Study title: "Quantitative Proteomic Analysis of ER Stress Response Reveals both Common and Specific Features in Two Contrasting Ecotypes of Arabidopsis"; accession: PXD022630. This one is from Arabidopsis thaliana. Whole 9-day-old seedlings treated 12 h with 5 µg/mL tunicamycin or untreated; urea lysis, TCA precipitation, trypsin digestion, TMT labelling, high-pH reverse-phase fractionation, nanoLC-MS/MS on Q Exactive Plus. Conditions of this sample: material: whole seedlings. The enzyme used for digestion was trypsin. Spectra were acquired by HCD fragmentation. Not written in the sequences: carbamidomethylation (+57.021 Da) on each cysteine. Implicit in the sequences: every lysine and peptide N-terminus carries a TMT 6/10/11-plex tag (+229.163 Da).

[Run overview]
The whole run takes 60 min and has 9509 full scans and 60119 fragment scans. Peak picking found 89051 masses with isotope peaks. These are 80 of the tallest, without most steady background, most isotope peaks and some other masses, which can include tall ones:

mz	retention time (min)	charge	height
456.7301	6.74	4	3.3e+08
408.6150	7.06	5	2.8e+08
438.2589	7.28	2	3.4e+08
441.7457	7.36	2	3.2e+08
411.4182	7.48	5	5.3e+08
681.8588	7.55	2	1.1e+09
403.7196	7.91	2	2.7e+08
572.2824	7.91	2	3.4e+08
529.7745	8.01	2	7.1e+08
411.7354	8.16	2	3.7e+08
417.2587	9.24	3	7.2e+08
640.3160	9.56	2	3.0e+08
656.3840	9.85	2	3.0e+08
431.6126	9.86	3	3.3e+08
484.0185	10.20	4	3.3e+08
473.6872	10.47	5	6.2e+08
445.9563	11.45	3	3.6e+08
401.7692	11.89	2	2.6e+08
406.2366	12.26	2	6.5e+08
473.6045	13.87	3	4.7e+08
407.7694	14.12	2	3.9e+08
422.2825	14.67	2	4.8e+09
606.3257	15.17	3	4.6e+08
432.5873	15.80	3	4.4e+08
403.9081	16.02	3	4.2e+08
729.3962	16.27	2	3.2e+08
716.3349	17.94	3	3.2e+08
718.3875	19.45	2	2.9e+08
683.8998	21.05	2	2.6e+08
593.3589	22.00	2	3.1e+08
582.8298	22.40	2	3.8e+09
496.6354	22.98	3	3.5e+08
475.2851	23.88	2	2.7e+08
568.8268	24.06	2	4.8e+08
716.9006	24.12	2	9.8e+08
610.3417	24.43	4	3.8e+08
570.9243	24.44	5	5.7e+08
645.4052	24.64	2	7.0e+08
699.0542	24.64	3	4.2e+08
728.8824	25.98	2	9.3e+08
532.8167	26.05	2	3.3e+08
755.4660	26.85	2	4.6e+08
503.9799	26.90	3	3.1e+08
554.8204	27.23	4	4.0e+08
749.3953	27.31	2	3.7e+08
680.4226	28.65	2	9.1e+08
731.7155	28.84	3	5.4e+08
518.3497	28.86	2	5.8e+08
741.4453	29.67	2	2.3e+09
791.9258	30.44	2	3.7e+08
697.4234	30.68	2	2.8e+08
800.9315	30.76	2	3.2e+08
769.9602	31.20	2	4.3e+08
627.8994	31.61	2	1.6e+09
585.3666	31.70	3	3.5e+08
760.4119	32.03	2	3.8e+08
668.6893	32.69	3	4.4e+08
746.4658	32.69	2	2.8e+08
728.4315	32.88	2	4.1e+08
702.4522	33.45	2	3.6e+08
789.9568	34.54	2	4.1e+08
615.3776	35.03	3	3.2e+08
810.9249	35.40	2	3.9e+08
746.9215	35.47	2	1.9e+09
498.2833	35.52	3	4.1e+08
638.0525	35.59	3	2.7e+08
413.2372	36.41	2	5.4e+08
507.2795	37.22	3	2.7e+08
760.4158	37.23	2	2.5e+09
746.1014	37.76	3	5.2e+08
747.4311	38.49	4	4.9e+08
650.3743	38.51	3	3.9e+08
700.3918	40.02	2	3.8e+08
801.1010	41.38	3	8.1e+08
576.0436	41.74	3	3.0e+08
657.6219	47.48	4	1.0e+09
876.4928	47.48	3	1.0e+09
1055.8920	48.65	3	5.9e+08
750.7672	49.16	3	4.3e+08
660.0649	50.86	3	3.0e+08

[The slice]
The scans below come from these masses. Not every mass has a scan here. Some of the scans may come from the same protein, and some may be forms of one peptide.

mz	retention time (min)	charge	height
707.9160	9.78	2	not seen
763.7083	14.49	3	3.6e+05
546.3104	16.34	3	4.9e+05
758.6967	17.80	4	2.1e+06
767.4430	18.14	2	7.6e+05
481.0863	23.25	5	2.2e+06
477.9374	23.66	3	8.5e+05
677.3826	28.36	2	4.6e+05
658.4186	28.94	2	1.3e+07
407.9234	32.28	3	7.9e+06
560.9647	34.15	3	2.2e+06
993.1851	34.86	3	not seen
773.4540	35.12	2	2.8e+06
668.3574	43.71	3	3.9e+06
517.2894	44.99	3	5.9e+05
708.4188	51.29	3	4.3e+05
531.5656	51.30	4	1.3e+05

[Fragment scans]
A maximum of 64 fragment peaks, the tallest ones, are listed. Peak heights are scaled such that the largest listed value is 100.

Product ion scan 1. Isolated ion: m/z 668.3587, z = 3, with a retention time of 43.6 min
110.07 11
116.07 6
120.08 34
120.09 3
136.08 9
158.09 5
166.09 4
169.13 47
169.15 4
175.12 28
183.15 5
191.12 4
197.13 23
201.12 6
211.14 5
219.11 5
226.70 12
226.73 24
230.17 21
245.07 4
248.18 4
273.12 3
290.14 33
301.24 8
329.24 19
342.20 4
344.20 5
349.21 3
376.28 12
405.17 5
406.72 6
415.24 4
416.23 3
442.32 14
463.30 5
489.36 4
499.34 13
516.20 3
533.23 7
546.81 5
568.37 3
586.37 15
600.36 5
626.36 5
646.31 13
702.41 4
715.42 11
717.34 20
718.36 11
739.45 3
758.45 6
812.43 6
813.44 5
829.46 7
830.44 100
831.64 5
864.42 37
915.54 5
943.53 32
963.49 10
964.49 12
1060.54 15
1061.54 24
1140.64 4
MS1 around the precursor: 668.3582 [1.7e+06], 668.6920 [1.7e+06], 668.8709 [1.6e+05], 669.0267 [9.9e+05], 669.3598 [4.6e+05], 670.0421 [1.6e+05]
Matched peaks:
| m/z | ion |
|---|---|
| 830.44 | b6 |
| 169.13 | PV-CO internal |
| 864.42 | y7 |
| 120.08 | immonium F |
| 290.14 | y2 |
| 943.53 | b7 |
| 175.12 | y1 |
| 197.13 | PV internal |
| 230.17 | tag ion |
| 717.34 | y6 |
| 329.24 | b1 |
| 1060.54 | y9 |
| 586.37 | b4 |
| 442.32 | b2 |
| 646.31 | y5 |
| 499.34 | b3 |
| 718.36 | y6 isotope |
| 715.42 | b5 |
| 963.49 | y8 |
| 301.24 | a1 |
| 533.23 | y4 |
| 812.43 | b6-H2O |
| 405.17 | y3 |
| 219.11 | FA internal |
| 158.09 | y1-NH3 |
| 344.20 | PVF internal |
| 915.54 | a7 |
| 211.14 | LP internal |
| 183.15 | LP-CO internal |
| 813.44 | b6-H2O isotope |
| 245.07 | ED internal |
| 415.24 | PVFA internal |
| 191.12 | FA-CO internal |
| 273.12 | y2-NH3 |
| 516.20 | y4-NH3 |
| 568.37 | b4-H2O |
First choice: VLGSEDLPVFALQDDR
Confidence: 0.99

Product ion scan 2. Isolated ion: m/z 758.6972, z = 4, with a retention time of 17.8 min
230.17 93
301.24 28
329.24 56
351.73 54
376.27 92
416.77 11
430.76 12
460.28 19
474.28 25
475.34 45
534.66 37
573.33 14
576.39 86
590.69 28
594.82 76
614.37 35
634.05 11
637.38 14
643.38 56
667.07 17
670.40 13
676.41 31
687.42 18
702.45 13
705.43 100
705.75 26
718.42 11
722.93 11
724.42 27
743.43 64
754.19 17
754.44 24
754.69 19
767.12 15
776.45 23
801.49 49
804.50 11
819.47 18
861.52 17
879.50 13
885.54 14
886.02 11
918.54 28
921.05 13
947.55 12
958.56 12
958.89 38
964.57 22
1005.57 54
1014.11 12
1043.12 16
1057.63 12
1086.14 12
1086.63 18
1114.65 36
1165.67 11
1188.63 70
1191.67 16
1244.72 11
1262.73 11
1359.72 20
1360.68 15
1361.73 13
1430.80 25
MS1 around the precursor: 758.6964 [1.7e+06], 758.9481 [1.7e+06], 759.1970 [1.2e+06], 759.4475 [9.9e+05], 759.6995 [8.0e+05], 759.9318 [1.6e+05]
Matched peaks:
| m/z | ion |
|---|---|
| 705.43 | y4 |
| 230.17 | tag ion |
| 376.27 | y1 |
| 576.39 | y3 |
| 743.43 | b17³⁺ |
| 643.38 | b13³⁺ |
| 351.73 | b2²⁺ |
| 1005.57 | y8 |
| 801.49 | b9²⁺ |
| 475.34 | y2 |
| 534.66 | b9³⁺ |
| 1114.65 | b17²⁺ |
| 614.37 | b12³⁺ |
| 676.41 | b14³⁺ |
| 918.54 | y7 |
| 590.69 | b11³⁺ |
| 724.42 | b16³⁺ |
| 474.28 | b5²⁺ |
| 1430.80 | y13 |
| 754.44 | parent-NH3⁴⁺ |
| 776.45 | b18³⁺ |
| 964.57 | b13²⁺ |
| 754.69 | parent-NH3⁴⁺ isotope |
| 687.42 | y4-H2O |
| 1086.63 | y18²⁺ |
| 819.47 | b19³⁺ |
| 861.52 | y6 |
| 754.19 | parent-H2O⁴⁺ |
| 1043.12 | y17²⁺ |
| 1191.67 | y10 |
| 573.33 | b7²⁺ |
| 885.54 | b11²⁺ |
| 921.05 | b12²⁺ |
| 702.45 | b2 |
| 1014.11 | b14²⁺ |
| 1057.63 | b15²⁺ |
| 947.55 | b5 |
| 430.76 | b4²⁺ |
| 1086.14 | b16²⁺ |
| 804.50 | y5 |
| 886.02 | y14-NH3²⁺ |
| 1244.72 | b8 |
| 1165.67 | y20²⁺ |
First choice: KDGTSPTVKPAASVSGGVETVK
Confidence: 0.99

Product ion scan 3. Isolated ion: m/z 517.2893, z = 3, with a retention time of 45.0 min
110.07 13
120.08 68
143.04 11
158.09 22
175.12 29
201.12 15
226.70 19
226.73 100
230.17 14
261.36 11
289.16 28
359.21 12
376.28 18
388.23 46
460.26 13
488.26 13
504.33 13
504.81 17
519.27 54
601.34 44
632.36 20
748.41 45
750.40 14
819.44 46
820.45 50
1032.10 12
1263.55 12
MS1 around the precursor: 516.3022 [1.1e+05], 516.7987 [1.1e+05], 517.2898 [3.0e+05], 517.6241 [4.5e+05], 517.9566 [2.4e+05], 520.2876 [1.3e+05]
Matched peaks:
| m/z | ion |
|---|---|
| 120.08 | immonium F |
| 519.27 | y5 |
| 388.23 | y4 |
| 819.44 | b5 |
| 748.41 | b4 |
| 601.34 | b3 |
| 175.12 | y1 |
| 289.16 | y3 |
| 158.09 | y1-NH3 |
| 632.36 | y6 |
| 230.17 | tag ion |
| 460.26 | a2 |
| 488.26 | b2 |
| 359.21 | b1 |
First choice: EEIFAVIMVGGR
Confidence: 0.99

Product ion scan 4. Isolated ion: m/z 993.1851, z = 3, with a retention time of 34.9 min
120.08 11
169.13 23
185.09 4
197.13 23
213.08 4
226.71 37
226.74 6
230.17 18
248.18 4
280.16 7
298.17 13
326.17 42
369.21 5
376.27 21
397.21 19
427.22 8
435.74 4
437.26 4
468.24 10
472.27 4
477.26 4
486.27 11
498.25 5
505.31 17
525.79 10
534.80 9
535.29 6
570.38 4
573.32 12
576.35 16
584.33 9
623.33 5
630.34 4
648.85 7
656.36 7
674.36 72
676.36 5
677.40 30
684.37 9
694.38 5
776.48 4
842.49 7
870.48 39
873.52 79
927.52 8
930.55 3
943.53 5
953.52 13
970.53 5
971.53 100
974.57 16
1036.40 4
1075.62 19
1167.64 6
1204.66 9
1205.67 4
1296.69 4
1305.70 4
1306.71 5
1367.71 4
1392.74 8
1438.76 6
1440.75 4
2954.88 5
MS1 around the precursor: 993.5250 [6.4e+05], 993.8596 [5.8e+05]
Matched peaks:
| m/z | ion |
|---|---|
| 971.53 | b7 |
| 873.52 | y6 |
| 674.36 | b4 |
| 326.17 | PVE internal |
| 870.48 | b6 |
| 677.40 | y4 |
| 197.13 | PV internal |
| 169.13 | PV-CO internal |
| 376.27 | y1 |
| 397.21 | PVEA internal |
| 1075.62 | y8 |
| 230.17 | tag ion |
| 505.31 | y2 |
| 974.57 | y7 |
| 576.35 | y3 |
| 953.52 | b7-H2O |
| 298.17 | TPV internal |
| 573.32 | b3 |
| 120.08 | immonium F |
| 468.24 | PVEAA internal |
| 1204.66 | y9 |
| 427.22 | TPVE internal |
| 1392.74 | y11 |
| 656.36 | b4-H2O |
| 842.49 | a6 |
| 280.16 | y3-NH3²⁺ |
| 1438.76 | b12 |
| 1167.64 | b9 |
| 498.25 | PVTAE internal |
| 943.53 | a7 |
| 369.21 | PVTA internal |
| 1306.71 | y10 isotope |
| 623.33 | PVTPVE internal |
| 1296.69 | b10 |
| 1305.70 | y10 |
| 1367.71 | b11 |
| 437.26 | y6²⁺ |
| 472.27 | b2 |
| 776.48 | y5 |
| 1205.67 | y9 isotope |
First choice: NQTTPVTPVEAAFSTETTPVTAEK
Confidence: 0.90

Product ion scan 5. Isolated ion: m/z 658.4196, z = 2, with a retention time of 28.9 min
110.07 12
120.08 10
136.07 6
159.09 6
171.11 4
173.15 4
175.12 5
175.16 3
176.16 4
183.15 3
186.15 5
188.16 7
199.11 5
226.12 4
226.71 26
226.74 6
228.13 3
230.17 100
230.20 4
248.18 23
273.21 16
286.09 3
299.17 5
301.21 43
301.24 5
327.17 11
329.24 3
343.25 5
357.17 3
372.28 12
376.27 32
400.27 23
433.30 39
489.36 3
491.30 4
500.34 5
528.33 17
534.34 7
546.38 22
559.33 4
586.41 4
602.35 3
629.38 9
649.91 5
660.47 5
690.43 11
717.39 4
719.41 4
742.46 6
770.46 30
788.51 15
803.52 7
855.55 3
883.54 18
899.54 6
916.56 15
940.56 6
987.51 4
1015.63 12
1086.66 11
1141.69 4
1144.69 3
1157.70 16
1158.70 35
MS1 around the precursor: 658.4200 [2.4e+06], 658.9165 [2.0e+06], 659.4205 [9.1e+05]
Matched peaks:
| m/z | ion |
|---|---|
| 230.17 | tag ion |
| 301.21 | b1 |
| 433.30 | y2 |
| 376.27 | y1 |
| 770.46 | b5 |
| 400.27 | b2 |
| 546.38 | y3 |
| 883.54 | b6 |
| 528.33 | b3 |
| 273.21 | a1 |
| 916.56 | y6 |
| 1015.63 | y7 |
| 372.28 | a2 |
| 940.56 | b7 |
| 899.54 | y6-NH3 |
| 742.46 | a5 |
| 500.34 | a3 |
| 649.91 | parent-NH3²⁺ |
| 171.11 | LG internal |
| 357.17 | VQE internal |
| 855.55 | a6 |
| 228.13 | VQ internal |
First choice: AVQELLGK
Confidence: 0.99

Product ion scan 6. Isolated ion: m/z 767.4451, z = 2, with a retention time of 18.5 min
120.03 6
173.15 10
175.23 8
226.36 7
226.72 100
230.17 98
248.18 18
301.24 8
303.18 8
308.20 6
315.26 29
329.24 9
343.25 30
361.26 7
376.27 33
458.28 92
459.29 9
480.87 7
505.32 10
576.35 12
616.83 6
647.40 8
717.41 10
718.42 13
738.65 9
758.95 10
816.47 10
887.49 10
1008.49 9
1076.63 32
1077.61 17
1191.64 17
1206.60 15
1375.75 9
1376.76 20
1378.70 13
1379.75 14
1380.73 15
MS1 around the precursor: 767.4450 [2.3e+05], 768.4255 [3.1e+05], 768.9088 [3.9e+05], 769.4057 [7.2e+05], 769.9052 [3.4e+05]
Matched peaks:
| m/z | ion |
|---|---|
| 230.17 | tag ion |
| 458.28 | b2 |
| 376.27 | y1 |
| 1076.63 | y9 |
| 343.25 | b1 |
| 315.26 | a1 |
| 1191.64 | y10 |
| 718.42 | y5 |
| 576.35 | y3 |
| 717.41 | b5 |
| 505.32 | y2 |
| 816.47 | b6 |
| 887.49 | b7 |
| 758.95 | parent-NH3²⁺ |
| 459.29 | b2 isotope |
| 647.40 | y4 |
First choice: IN[Deamidated]SATVAAAEK
Confidence: 0.99

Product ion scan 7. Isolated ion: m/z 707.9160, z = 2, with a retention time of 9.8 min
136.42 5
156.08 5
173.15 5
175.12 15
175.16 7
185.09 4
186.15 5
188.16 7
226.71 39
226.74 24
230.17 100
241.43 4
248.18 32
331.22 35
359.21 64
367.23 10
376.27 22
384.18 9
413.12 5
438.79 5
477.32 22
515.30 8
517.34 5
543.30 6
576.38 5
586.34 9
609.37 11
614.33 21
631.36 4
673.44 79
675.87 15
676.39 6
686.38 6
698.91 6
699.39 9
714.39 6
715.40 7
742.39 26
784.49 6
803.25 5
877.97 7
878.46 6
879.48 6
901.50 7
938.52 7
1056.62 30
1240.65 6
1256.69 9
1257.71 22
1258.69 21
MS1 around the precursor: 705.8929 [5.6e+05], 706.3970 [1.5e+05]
Matched peaks:
| m/z | ion |
|---|---|
| 230.17 | tag ion |
| 673.44 | y4 |
| 359.21 | b1 |
| 331.22 | a1 |
| 1056.62 | y8 |
| 742.39 | b5 |
| 376.27 | y1 |
| 477.32 | y2 |
| 614.33 | b4 |
| 699.39 | parent-NH3²⁺ |
| 384.18 | PSAQ internal |
| 586.34 | a4 |
| 515.30 | a3 |
| 938.52 | b7 |
| 714.39 | a5 |
| 698.91 | parent-H2O²⁺ |
| 543.30 | b3 |
| 576.38 | y3 |
| 185.09 | PS internal |
First choice: EPSAQPVTK
Confidence: 0.99

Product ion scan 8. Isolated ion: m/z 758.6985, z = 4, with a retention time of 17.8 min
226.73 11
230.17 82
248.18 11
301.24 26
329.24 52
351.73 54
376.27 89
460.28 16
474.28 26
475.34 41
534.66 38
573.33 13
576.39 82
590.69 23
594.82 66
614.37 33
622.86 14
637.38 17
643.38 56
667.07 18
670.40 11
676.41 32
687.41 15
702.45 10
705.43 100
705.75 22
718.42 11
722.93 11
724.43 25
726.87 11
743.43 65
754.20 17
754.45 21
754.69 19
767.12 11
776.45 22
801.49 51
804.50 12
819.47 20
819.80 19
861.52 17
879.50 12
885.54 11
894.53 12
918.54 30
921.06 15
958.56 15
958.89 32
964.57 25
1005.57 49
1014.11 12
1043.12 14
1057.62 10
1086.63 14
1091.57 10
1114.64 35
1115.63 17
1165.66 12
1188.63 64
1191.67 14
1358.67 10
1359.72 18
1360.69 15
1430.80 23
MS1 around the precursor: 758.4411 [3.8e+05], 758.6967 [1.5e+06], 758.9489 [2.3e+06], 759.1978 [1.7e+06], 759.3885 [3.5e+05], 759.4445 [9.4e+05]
The same precursor as scan 2 and at about the same time. Shared peaks include that scan's y6, y7, y8, y10, y13, y17²⁺, y18²⁺ and y20²⁺.
Matched peaks:
| m/z | ion |
|---|---|
| 705.43 | y4 |
| 376.27 | y1 |
| 230.17 | tag ion |
| 576.39 | y3 |
| 743.43 | b17³⁺ |
| 643.38 | b13³⁺ |
| 351.73 | b2²⁺ |
| 801.49 | b9²⁺ |
| 1005.57 | y8 |
| 475.34 | y2 |
| 534.66 | b9³⁺ |
| 1114.64 | b17²⁺ |
| 614.37 | b12³⁺ |
| 676.41 | b14³⁺ |
| 918.54 | y7 |
| 474.28 | b5²⁺ |
| 724.43 | b16³⁺ |
| 964.57 | b13²⁺ |
| 1430.80 | y13 |
| 590.69 | b11³⁺ |
| 776.45 | b18³⁺ |
| 754.45 | parent-NH3⁴⁺ |
| 819.47 | b19³⁺ |
| 819.80 | b19³⁺ isotope |
| 754.69 | parent-NH3⁴⁺ isotope |
| 861.52 | y6 |
| 754.20 | parent-H2O⁴⁺ |
| 921.06 | b12²⁺ |
| 687.41 | y4-H2O |
| 1086.63 | y18²⁺ |
| 1043.12 | y17²⁺ |
| 622.86 | b8²⁺ |
| 1191.67 | y10 |
| 573.33 | b7²⁺ |
| 1014.11 | b14²⁺ |
| 1165.66 | y20²⁺ |
| 804.50 | y5 |
| 894.53 | y14²⁺ |
| 885.54 | b11²⁺ |
| 702.45 | b2 |
| 1057.62 | b15²⁺ |
First choice: KDGTSPTVKPAASVSGGVETVK
Confidence: 0.99

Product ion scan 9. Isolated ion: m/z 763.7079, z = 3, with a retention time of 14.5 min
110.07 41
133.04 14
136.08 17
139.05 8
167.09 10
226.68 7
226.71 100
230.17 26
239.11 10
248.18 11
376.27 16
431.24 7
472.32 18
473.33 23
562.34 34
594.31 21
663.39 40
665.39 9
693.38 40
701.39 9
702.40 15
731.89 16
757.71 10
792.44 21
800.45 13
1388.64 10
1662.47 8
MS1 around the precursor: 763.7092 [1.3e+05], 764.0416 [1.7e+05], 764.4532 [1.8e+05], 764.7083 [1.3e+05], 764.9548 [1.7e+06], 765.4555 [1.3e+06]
Matched peaks:
| m/z | ion |
|---|---|
| 110.07 | immonium H |
| 663.39 | y4 |
| 693.38 | b5 |
| 562.34 | y3 |
| 230.17 | tag ion |
| 792.44 | b6 |
| 594.31 | b4 |
| 136.08 | immonium Y |
| 376.27 | y1 |
| 133.04 | immonium C(cam) |
| 800.45 | y5 |
| 1388.64 | b11 |
| 757.71 | parent-H2O³⁺ |
| 239.11 | TH internal |
| 665.39 | a5 |
First choice: GSYGVVCSAYDTHTGEK
Confidence: 0.99

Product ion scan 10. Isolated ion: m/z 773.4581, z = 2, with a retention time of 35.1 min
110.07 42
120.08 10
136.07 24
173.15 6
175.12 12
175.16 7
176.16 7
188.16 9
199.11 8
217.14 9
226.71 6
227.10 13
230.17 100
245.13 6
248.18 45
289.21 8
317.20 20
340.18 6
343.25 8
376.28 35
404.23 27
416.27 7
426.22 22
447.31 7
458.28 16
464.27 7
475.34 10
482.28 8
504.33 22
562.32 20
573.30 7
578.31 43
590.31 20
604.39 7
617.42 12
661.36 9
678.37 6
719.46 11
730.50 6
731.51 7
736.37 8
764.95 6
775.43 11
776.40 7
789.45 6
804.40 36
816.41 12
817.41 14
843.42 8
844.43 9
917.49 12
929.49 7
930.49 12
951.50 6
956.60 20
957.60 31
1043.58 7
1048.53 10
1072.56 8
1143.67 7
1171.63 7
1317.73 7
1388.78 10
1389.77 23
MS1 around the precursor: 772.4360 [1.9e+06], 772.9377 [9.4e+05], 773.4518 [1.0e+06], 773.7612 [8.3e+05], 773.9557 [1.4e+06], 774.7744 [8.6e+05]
Matched peaks:
| m/z | ion |
|---|---|
| 230.17 | tag ion |
| 376.28 | y1 |
| 404.23 | b2 |
| 504.33 | y3 |
| 317.20 | b1 |
| 956.60 | y7 |
| 562.32 | a3 |
| 590.31 | b3 |
| 617.42 | y4 |
| 816.41 | b5 |
| 289.21 | a1 |
| 929.49 | b6 |
| 447.31 | y2 |
| 730.50 | y5 |
| 340.18 | PEL internal |
First choice: SSWPELLGAK
Confidence: 0.90

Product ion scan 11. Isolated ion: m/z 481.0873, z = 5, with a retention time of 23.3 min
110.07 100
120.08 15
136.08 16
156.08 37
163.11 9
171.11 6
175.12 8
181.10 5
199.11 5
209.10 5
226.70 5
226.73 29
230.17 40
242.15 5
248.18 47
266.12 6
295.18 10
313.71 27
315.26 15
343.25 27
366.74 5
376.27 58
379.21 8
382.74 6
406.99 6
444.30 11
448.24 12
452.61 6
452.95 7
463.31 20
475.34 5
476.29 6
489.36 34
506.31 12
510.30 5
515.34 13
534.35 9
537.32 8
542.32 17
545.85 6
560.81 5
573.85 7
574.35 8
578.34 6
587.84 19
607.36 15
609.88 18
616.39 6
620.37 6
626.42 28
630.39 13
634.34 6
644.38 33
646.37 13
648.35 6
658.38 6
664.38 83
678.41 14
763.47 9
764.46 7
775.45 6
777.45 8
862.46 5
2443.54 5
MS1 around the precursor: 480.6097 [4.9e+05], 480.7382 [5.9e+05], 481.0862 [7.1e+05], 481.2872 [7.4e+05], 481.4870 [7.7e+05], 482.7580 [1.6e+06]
Matched peaks:
| m/z | ion |
|---|---|
| 110.07 | immonium H |
| 664.38 | b4 |
| 376.27 | y1 |
| 230.17 | tag ion |
| 489.36 | y2 |
| 626.42 | y3 |
| 313.71 | y3²⁺ |
| 343.25 | b1 |
| 609.88 | y9²⁺ |
| 542.32 | y13³⁺ |
| 136.08 | immonium Y |
| 315.26 | a1 |
| 607.36 | b3 |
| 678.41 | y10²⁺ |
| 646.37 | b4-H2O |
| 506.31 | b2 |
| 763.47 | y4 |
| 379.21 | HGAL internal |
| 452.95 | y10³⁺ isotope |
| 452.61 | y10³⁺ |
| 171.11 | GI internal |
| 266.12 | AHG internal |
| 545.85 | y7²⁺ |
| 476.29 | y11³⁺ |
| 199.11 | PT internal |
| 209.10 | AH internal |
| 181.10 | PT-H2O internal |
| 242.15 | GAL internal |
First choice: IYTGIPTAHGALLTHHLK
Confidence: 0.99

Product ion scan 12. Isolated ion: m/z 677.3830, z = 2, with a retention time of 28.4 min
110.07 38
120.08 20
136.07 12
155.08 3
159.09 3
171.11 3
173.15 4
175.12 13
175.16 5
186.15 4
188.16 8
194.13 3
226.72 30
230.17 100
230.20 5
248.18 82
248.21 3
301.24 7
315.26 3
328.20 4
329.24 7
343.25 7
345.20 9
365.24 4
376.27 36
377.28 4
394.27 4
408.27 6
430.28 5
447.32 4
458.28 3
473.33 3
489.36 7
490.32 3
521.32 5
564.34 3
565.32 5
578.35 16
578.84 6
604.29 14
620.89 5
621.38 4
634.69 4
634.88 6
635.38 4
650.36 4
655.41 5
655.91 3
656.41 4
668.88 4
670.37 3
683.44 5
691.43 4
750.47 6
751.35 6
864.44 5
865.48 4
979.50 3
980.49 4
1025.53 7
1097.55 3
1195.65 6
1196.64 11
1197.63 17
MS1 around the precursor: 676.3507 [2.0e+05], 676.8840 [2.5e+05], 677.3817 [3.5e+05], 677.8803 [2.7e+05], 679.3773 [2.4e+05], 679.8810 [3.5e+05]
Matched peaks:
| m/z | ion |
|---|---|
| 230.17 | tag ion |
| 376.27 | y1 |
| 120.08 | immonium F |
| 604.29 | b3 |
| 301.24 | a1 |
| 329.24 | b1 |
| 1025.53 | y6 |
| 750.47 | y4 |
| 751.35 | b4 |
| 864.44 | b5 |
| 377.28 | y1 isotope |
| 668.88 | parent-NH3²⁺ |
| 865.48 | y5 |
| 490.32 | y2 |
First choice: VCDFLNK
Confidence: 0.99

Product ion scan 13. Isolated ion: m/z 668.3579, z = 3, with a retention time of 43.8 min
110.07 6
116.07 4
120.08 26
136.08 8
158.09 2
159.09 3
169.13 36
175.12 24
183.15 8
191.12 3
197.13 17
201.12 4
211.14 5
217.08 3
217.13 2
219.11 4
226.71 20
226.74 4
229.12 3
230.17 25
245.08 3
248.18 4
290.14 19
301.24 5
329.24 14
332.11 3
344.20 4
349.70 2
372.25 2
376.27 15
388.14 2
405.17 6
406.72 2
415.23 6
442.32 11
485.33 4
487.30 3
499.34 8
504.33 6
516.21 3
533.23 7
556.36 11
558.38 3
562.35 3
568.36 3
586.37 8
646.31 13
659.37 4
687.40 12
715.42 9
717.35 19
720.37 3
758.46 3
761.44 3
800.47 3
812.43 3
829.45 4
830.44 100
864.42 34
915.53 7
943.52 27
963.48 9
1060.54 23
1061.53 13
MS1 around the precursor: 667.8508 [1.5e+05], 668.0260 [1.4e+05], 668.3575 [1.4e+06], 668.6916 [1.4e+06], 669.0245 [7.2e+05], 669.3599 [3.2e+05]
Same precursor as scan 1 and at about the same time. The peaks in common include that scan's y2, y3, y4, y5, y6, y7, y8 and y9.
Matched peaks:
| m/z | ion |
|---|---|
| 830.44 | b6 |
| 169.13 | PV-CO internal |
| 864.42 | y7 |
| 943.52 | b7 |
| 120.08 | immonium F |
| 230.17 | tag ion |
| 175.12 | y1 |
| 1060.54 | y9 |
| 290.14 | y2 |
| 717.35 | y6 |
| 197.13 | PV internal |
| 329.24 | b1 |
| 1061.53 | y9 isotope |
| 646.31 | y5 |
| 442.32 | b2 |
| 963.48 | y8 |
| 715.42 | b5 |
| 586.37 | b4 |
| 183.15 | LP-CO internal |
| 499.34 | b3 |
| 533.23 | y4 |
| 915.53 | a7 |
| 415.23 | PVFA internal |
| 405.17 | y3 |
| 301.24 | a1 |
| 211.14 | LP internal |
| 344.20 | PVF internal |
| 219.11 | FA internal |
| 201.12 | DL-CO internal |
| 229.12 | DL internal |
| 568.36 | b4-H2O |
| 812.43 | b6-H2O |
| 191.12 | FA-CO internal |
| 332.11 | SED internal |
| 516.21 | y4-NH3 |
| 558.38 | a4 |
| 245.08 | ED internal |
| 217.08 | SE internal |
| 158.09 | y1-NH3 |
| 388.14 | y3-NH3 |
First choice: VLGSEDLPVFALQDDR
Confidence: 0.99

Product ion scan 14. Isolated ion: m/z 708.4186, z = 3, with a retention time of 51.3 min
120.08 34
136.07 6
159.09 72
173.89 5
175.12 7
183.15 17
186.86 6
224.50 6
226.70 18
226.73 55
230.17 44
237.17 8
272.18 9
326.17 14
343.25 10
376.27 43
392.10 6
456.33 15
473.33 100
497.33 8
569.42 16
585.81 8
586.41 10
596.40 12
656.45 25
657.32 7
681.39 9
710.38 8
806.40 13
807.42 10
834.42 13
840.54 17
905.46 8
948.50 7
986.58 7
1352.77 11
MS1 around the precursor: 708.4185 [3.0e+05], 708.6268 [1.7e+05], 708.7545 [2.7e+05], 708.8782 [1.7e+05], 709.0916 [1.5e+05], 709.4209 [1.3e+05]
Matched peaks:
| m/z | ion |
|---|---|
| 473.33 | y2 |
| 159.09 | immonium W |
| 230.17 | tag ion |
| 376.27 | y1 |
| 656.45 | b4 |
| 840.54 | b6 |
| 569.42 | b3 |
| 456.33 | b2 |
| 326.17 | PID internal |
| 343.25 | b1 |
| 586.41 | y3 |
| 237.17 | y2²⁺ |
First choice: LLLSPSPIDGEWLPK
Confidence: 0.95

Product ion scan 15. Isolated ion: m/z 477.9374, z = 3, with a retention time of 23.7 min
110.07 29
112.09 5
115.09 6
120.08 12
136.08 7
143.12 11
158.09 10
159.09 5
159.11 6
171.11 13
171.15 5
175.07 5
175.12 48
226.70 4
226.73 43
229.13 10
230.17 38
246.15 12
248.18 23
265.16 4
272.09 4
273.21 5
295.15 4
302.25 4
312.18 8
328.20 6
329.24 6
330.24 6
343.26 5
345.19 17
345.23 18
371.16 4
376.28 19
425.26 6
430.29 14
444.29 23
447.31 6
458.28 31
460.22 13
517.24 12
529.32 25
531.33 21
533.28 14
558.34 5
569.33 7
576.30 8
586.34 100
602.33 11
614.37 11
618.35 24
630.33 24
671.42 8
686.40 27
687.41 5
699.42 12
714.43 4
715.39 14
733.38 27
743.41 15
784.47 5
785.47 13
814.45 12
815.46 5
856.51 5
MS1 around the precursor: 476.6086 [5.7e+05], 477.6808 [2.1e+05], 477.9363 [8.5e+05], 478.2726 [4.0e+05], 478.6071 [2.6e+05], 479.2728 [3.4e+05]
Matched peaks:
| m/z | ion |
|---|---|
| 586.34 | b4 |
| 175.12 | y1 |
| 230.17 | tag ion |
| 458.28 | b2 |
| 733.38 | y7 |
| 529.32 | b3 |
| 618.35 | y6 |
| 444.29 | y4 |
| 531.33 | y5 |
| 345.23 | y3 |
| 345.19 | b1 |
| 430.29 | a2 |
| 171.11 | GL internal |
| 814.45 | b6 |
| 246.15 | y2 |
| 699.42 | b5 |
| 143.12 | GL-CO internal |
| 158.09 | y1-NH3 |
| 229.13 | y2-NH3 |
| 671.42 | a5 |
| 328.20 | y3-NH3 |
| 175.07 | SS internal |
| 112.09 | immonium R-NH3 |
| 558.34 | a4 |
| 815.46 | b6 isotope |
First choice: DIAGLDSSVVAR
Confidence: 0.99

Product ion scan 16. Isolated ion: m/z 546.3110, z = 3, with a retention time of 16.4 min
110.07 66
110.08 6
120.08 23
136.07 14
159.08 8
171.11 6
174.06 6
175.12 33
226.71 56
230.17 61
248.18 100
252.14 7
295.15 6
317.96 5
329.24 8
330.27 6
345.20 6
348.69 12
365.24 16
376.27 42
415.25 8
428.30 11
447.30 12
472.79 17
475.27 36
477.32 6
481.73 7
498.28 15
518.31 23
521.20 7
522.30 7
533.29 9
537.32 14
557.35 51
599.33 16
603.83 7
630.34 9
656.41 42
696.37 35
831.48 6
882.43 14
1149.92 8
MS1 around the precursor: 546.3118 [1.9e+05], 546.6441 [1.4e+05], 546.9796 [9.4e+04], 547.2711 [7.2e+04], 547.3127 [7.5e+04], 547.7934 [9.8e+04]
Matched peaks:
| m/z | ion |
|---|---|
| 110.07 | immonium H |
| 230.17 | tag ion |
| 557.35 | b3 |
| 656.41 | b4 |
| 696.37 | y6 |
| 175.12 | y1 |
| 599.33 | y5 |
| 498.28 | y4 |
| 882.43 | y8 |
| 348.69 | y6²⁺ |
| 428.30 | b2 |
| 329.24 | b1 |
| 295.15 | y2-NH3 |
First choice: VVEVVGEPTSVHR
Confidence: 0.99

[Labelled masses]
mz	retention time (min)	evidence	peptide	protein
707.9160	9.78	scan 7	EPSAQPVTK	MPK16
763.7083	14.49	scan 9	GSYGVVCSAYDTHTGEK	MPK16
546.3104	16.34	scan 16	VVEVVGEPTSVHR	FLK
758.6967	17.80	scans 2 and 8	KDGTSPTVKPAASVSGGVETVK	T1N15.25 (Q9LP61)
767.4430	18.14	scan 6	IN[Deamidated]SATVAAAEK	SAP domain-containing protein (A0A178V0X9)
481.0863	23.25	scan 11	IYTGIPTAHGALLTHHLK	T1N15.25 (Q9LP61)
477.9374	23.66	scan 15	DIAGLDSSVVAR	SAP domain-containing protein (A0A178V0X9)
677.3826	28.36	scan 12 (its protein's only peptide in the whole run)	VCDFLNK	At3g22670 (rests on one peptide)
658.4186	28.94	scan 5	AVQELLGK	SAP domain-containing protein (A0A178V0X9)
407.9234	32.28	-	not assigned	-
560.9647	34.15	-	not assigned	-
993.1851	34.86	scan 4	NQTTPVTPVEAAFSTETTPVTAEK	SAP domain-containing protein (A0A178V0X9)
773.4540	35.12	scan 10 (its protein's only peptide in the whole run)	SSWPELLGAK	UPI (rests on one peptide)
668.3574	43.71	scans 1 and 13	VLGSEDLPVFALQDDR	FLK
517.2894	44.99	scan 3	EEIFAVIMVGGR	RPL21
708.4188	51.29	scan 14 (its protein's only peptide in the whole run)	LLLSPSPIDGEWLPK	SCC4 (rests on one peptide)
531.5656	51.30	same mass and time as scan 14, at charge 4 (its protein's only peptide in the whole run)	LLLSPSPIDGEWLPK	SCC4 (rests on one peptide)

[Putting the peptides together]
- Scans 1, 13 and 16: 2 peptides of Flowering locus K homology domain (FLK, Q9SR13). These scans cover residues 312-340 of its 577 residues.
- Scans 2, 8 and 11: 2 peptides of T1N15.25 (Q9LP61). These scans cover residues 222-239 and 364-385 of its 594 residues.
- Scans 4, 5, 6 and 15: 4 peptides of SAP domain-containing protein (AXX17_At4g45060, A0A178V0X9). These scans cover residues 58-68, 84-107, 157-168 and 472-479 of its 635 residues.
- Scans 7 and 9: 2 peptides of Mitogen-activated protein kinase 16 (MPK16, Q8W4J2). These scans cover residues 34-50 and 325-333 of its 567 residues.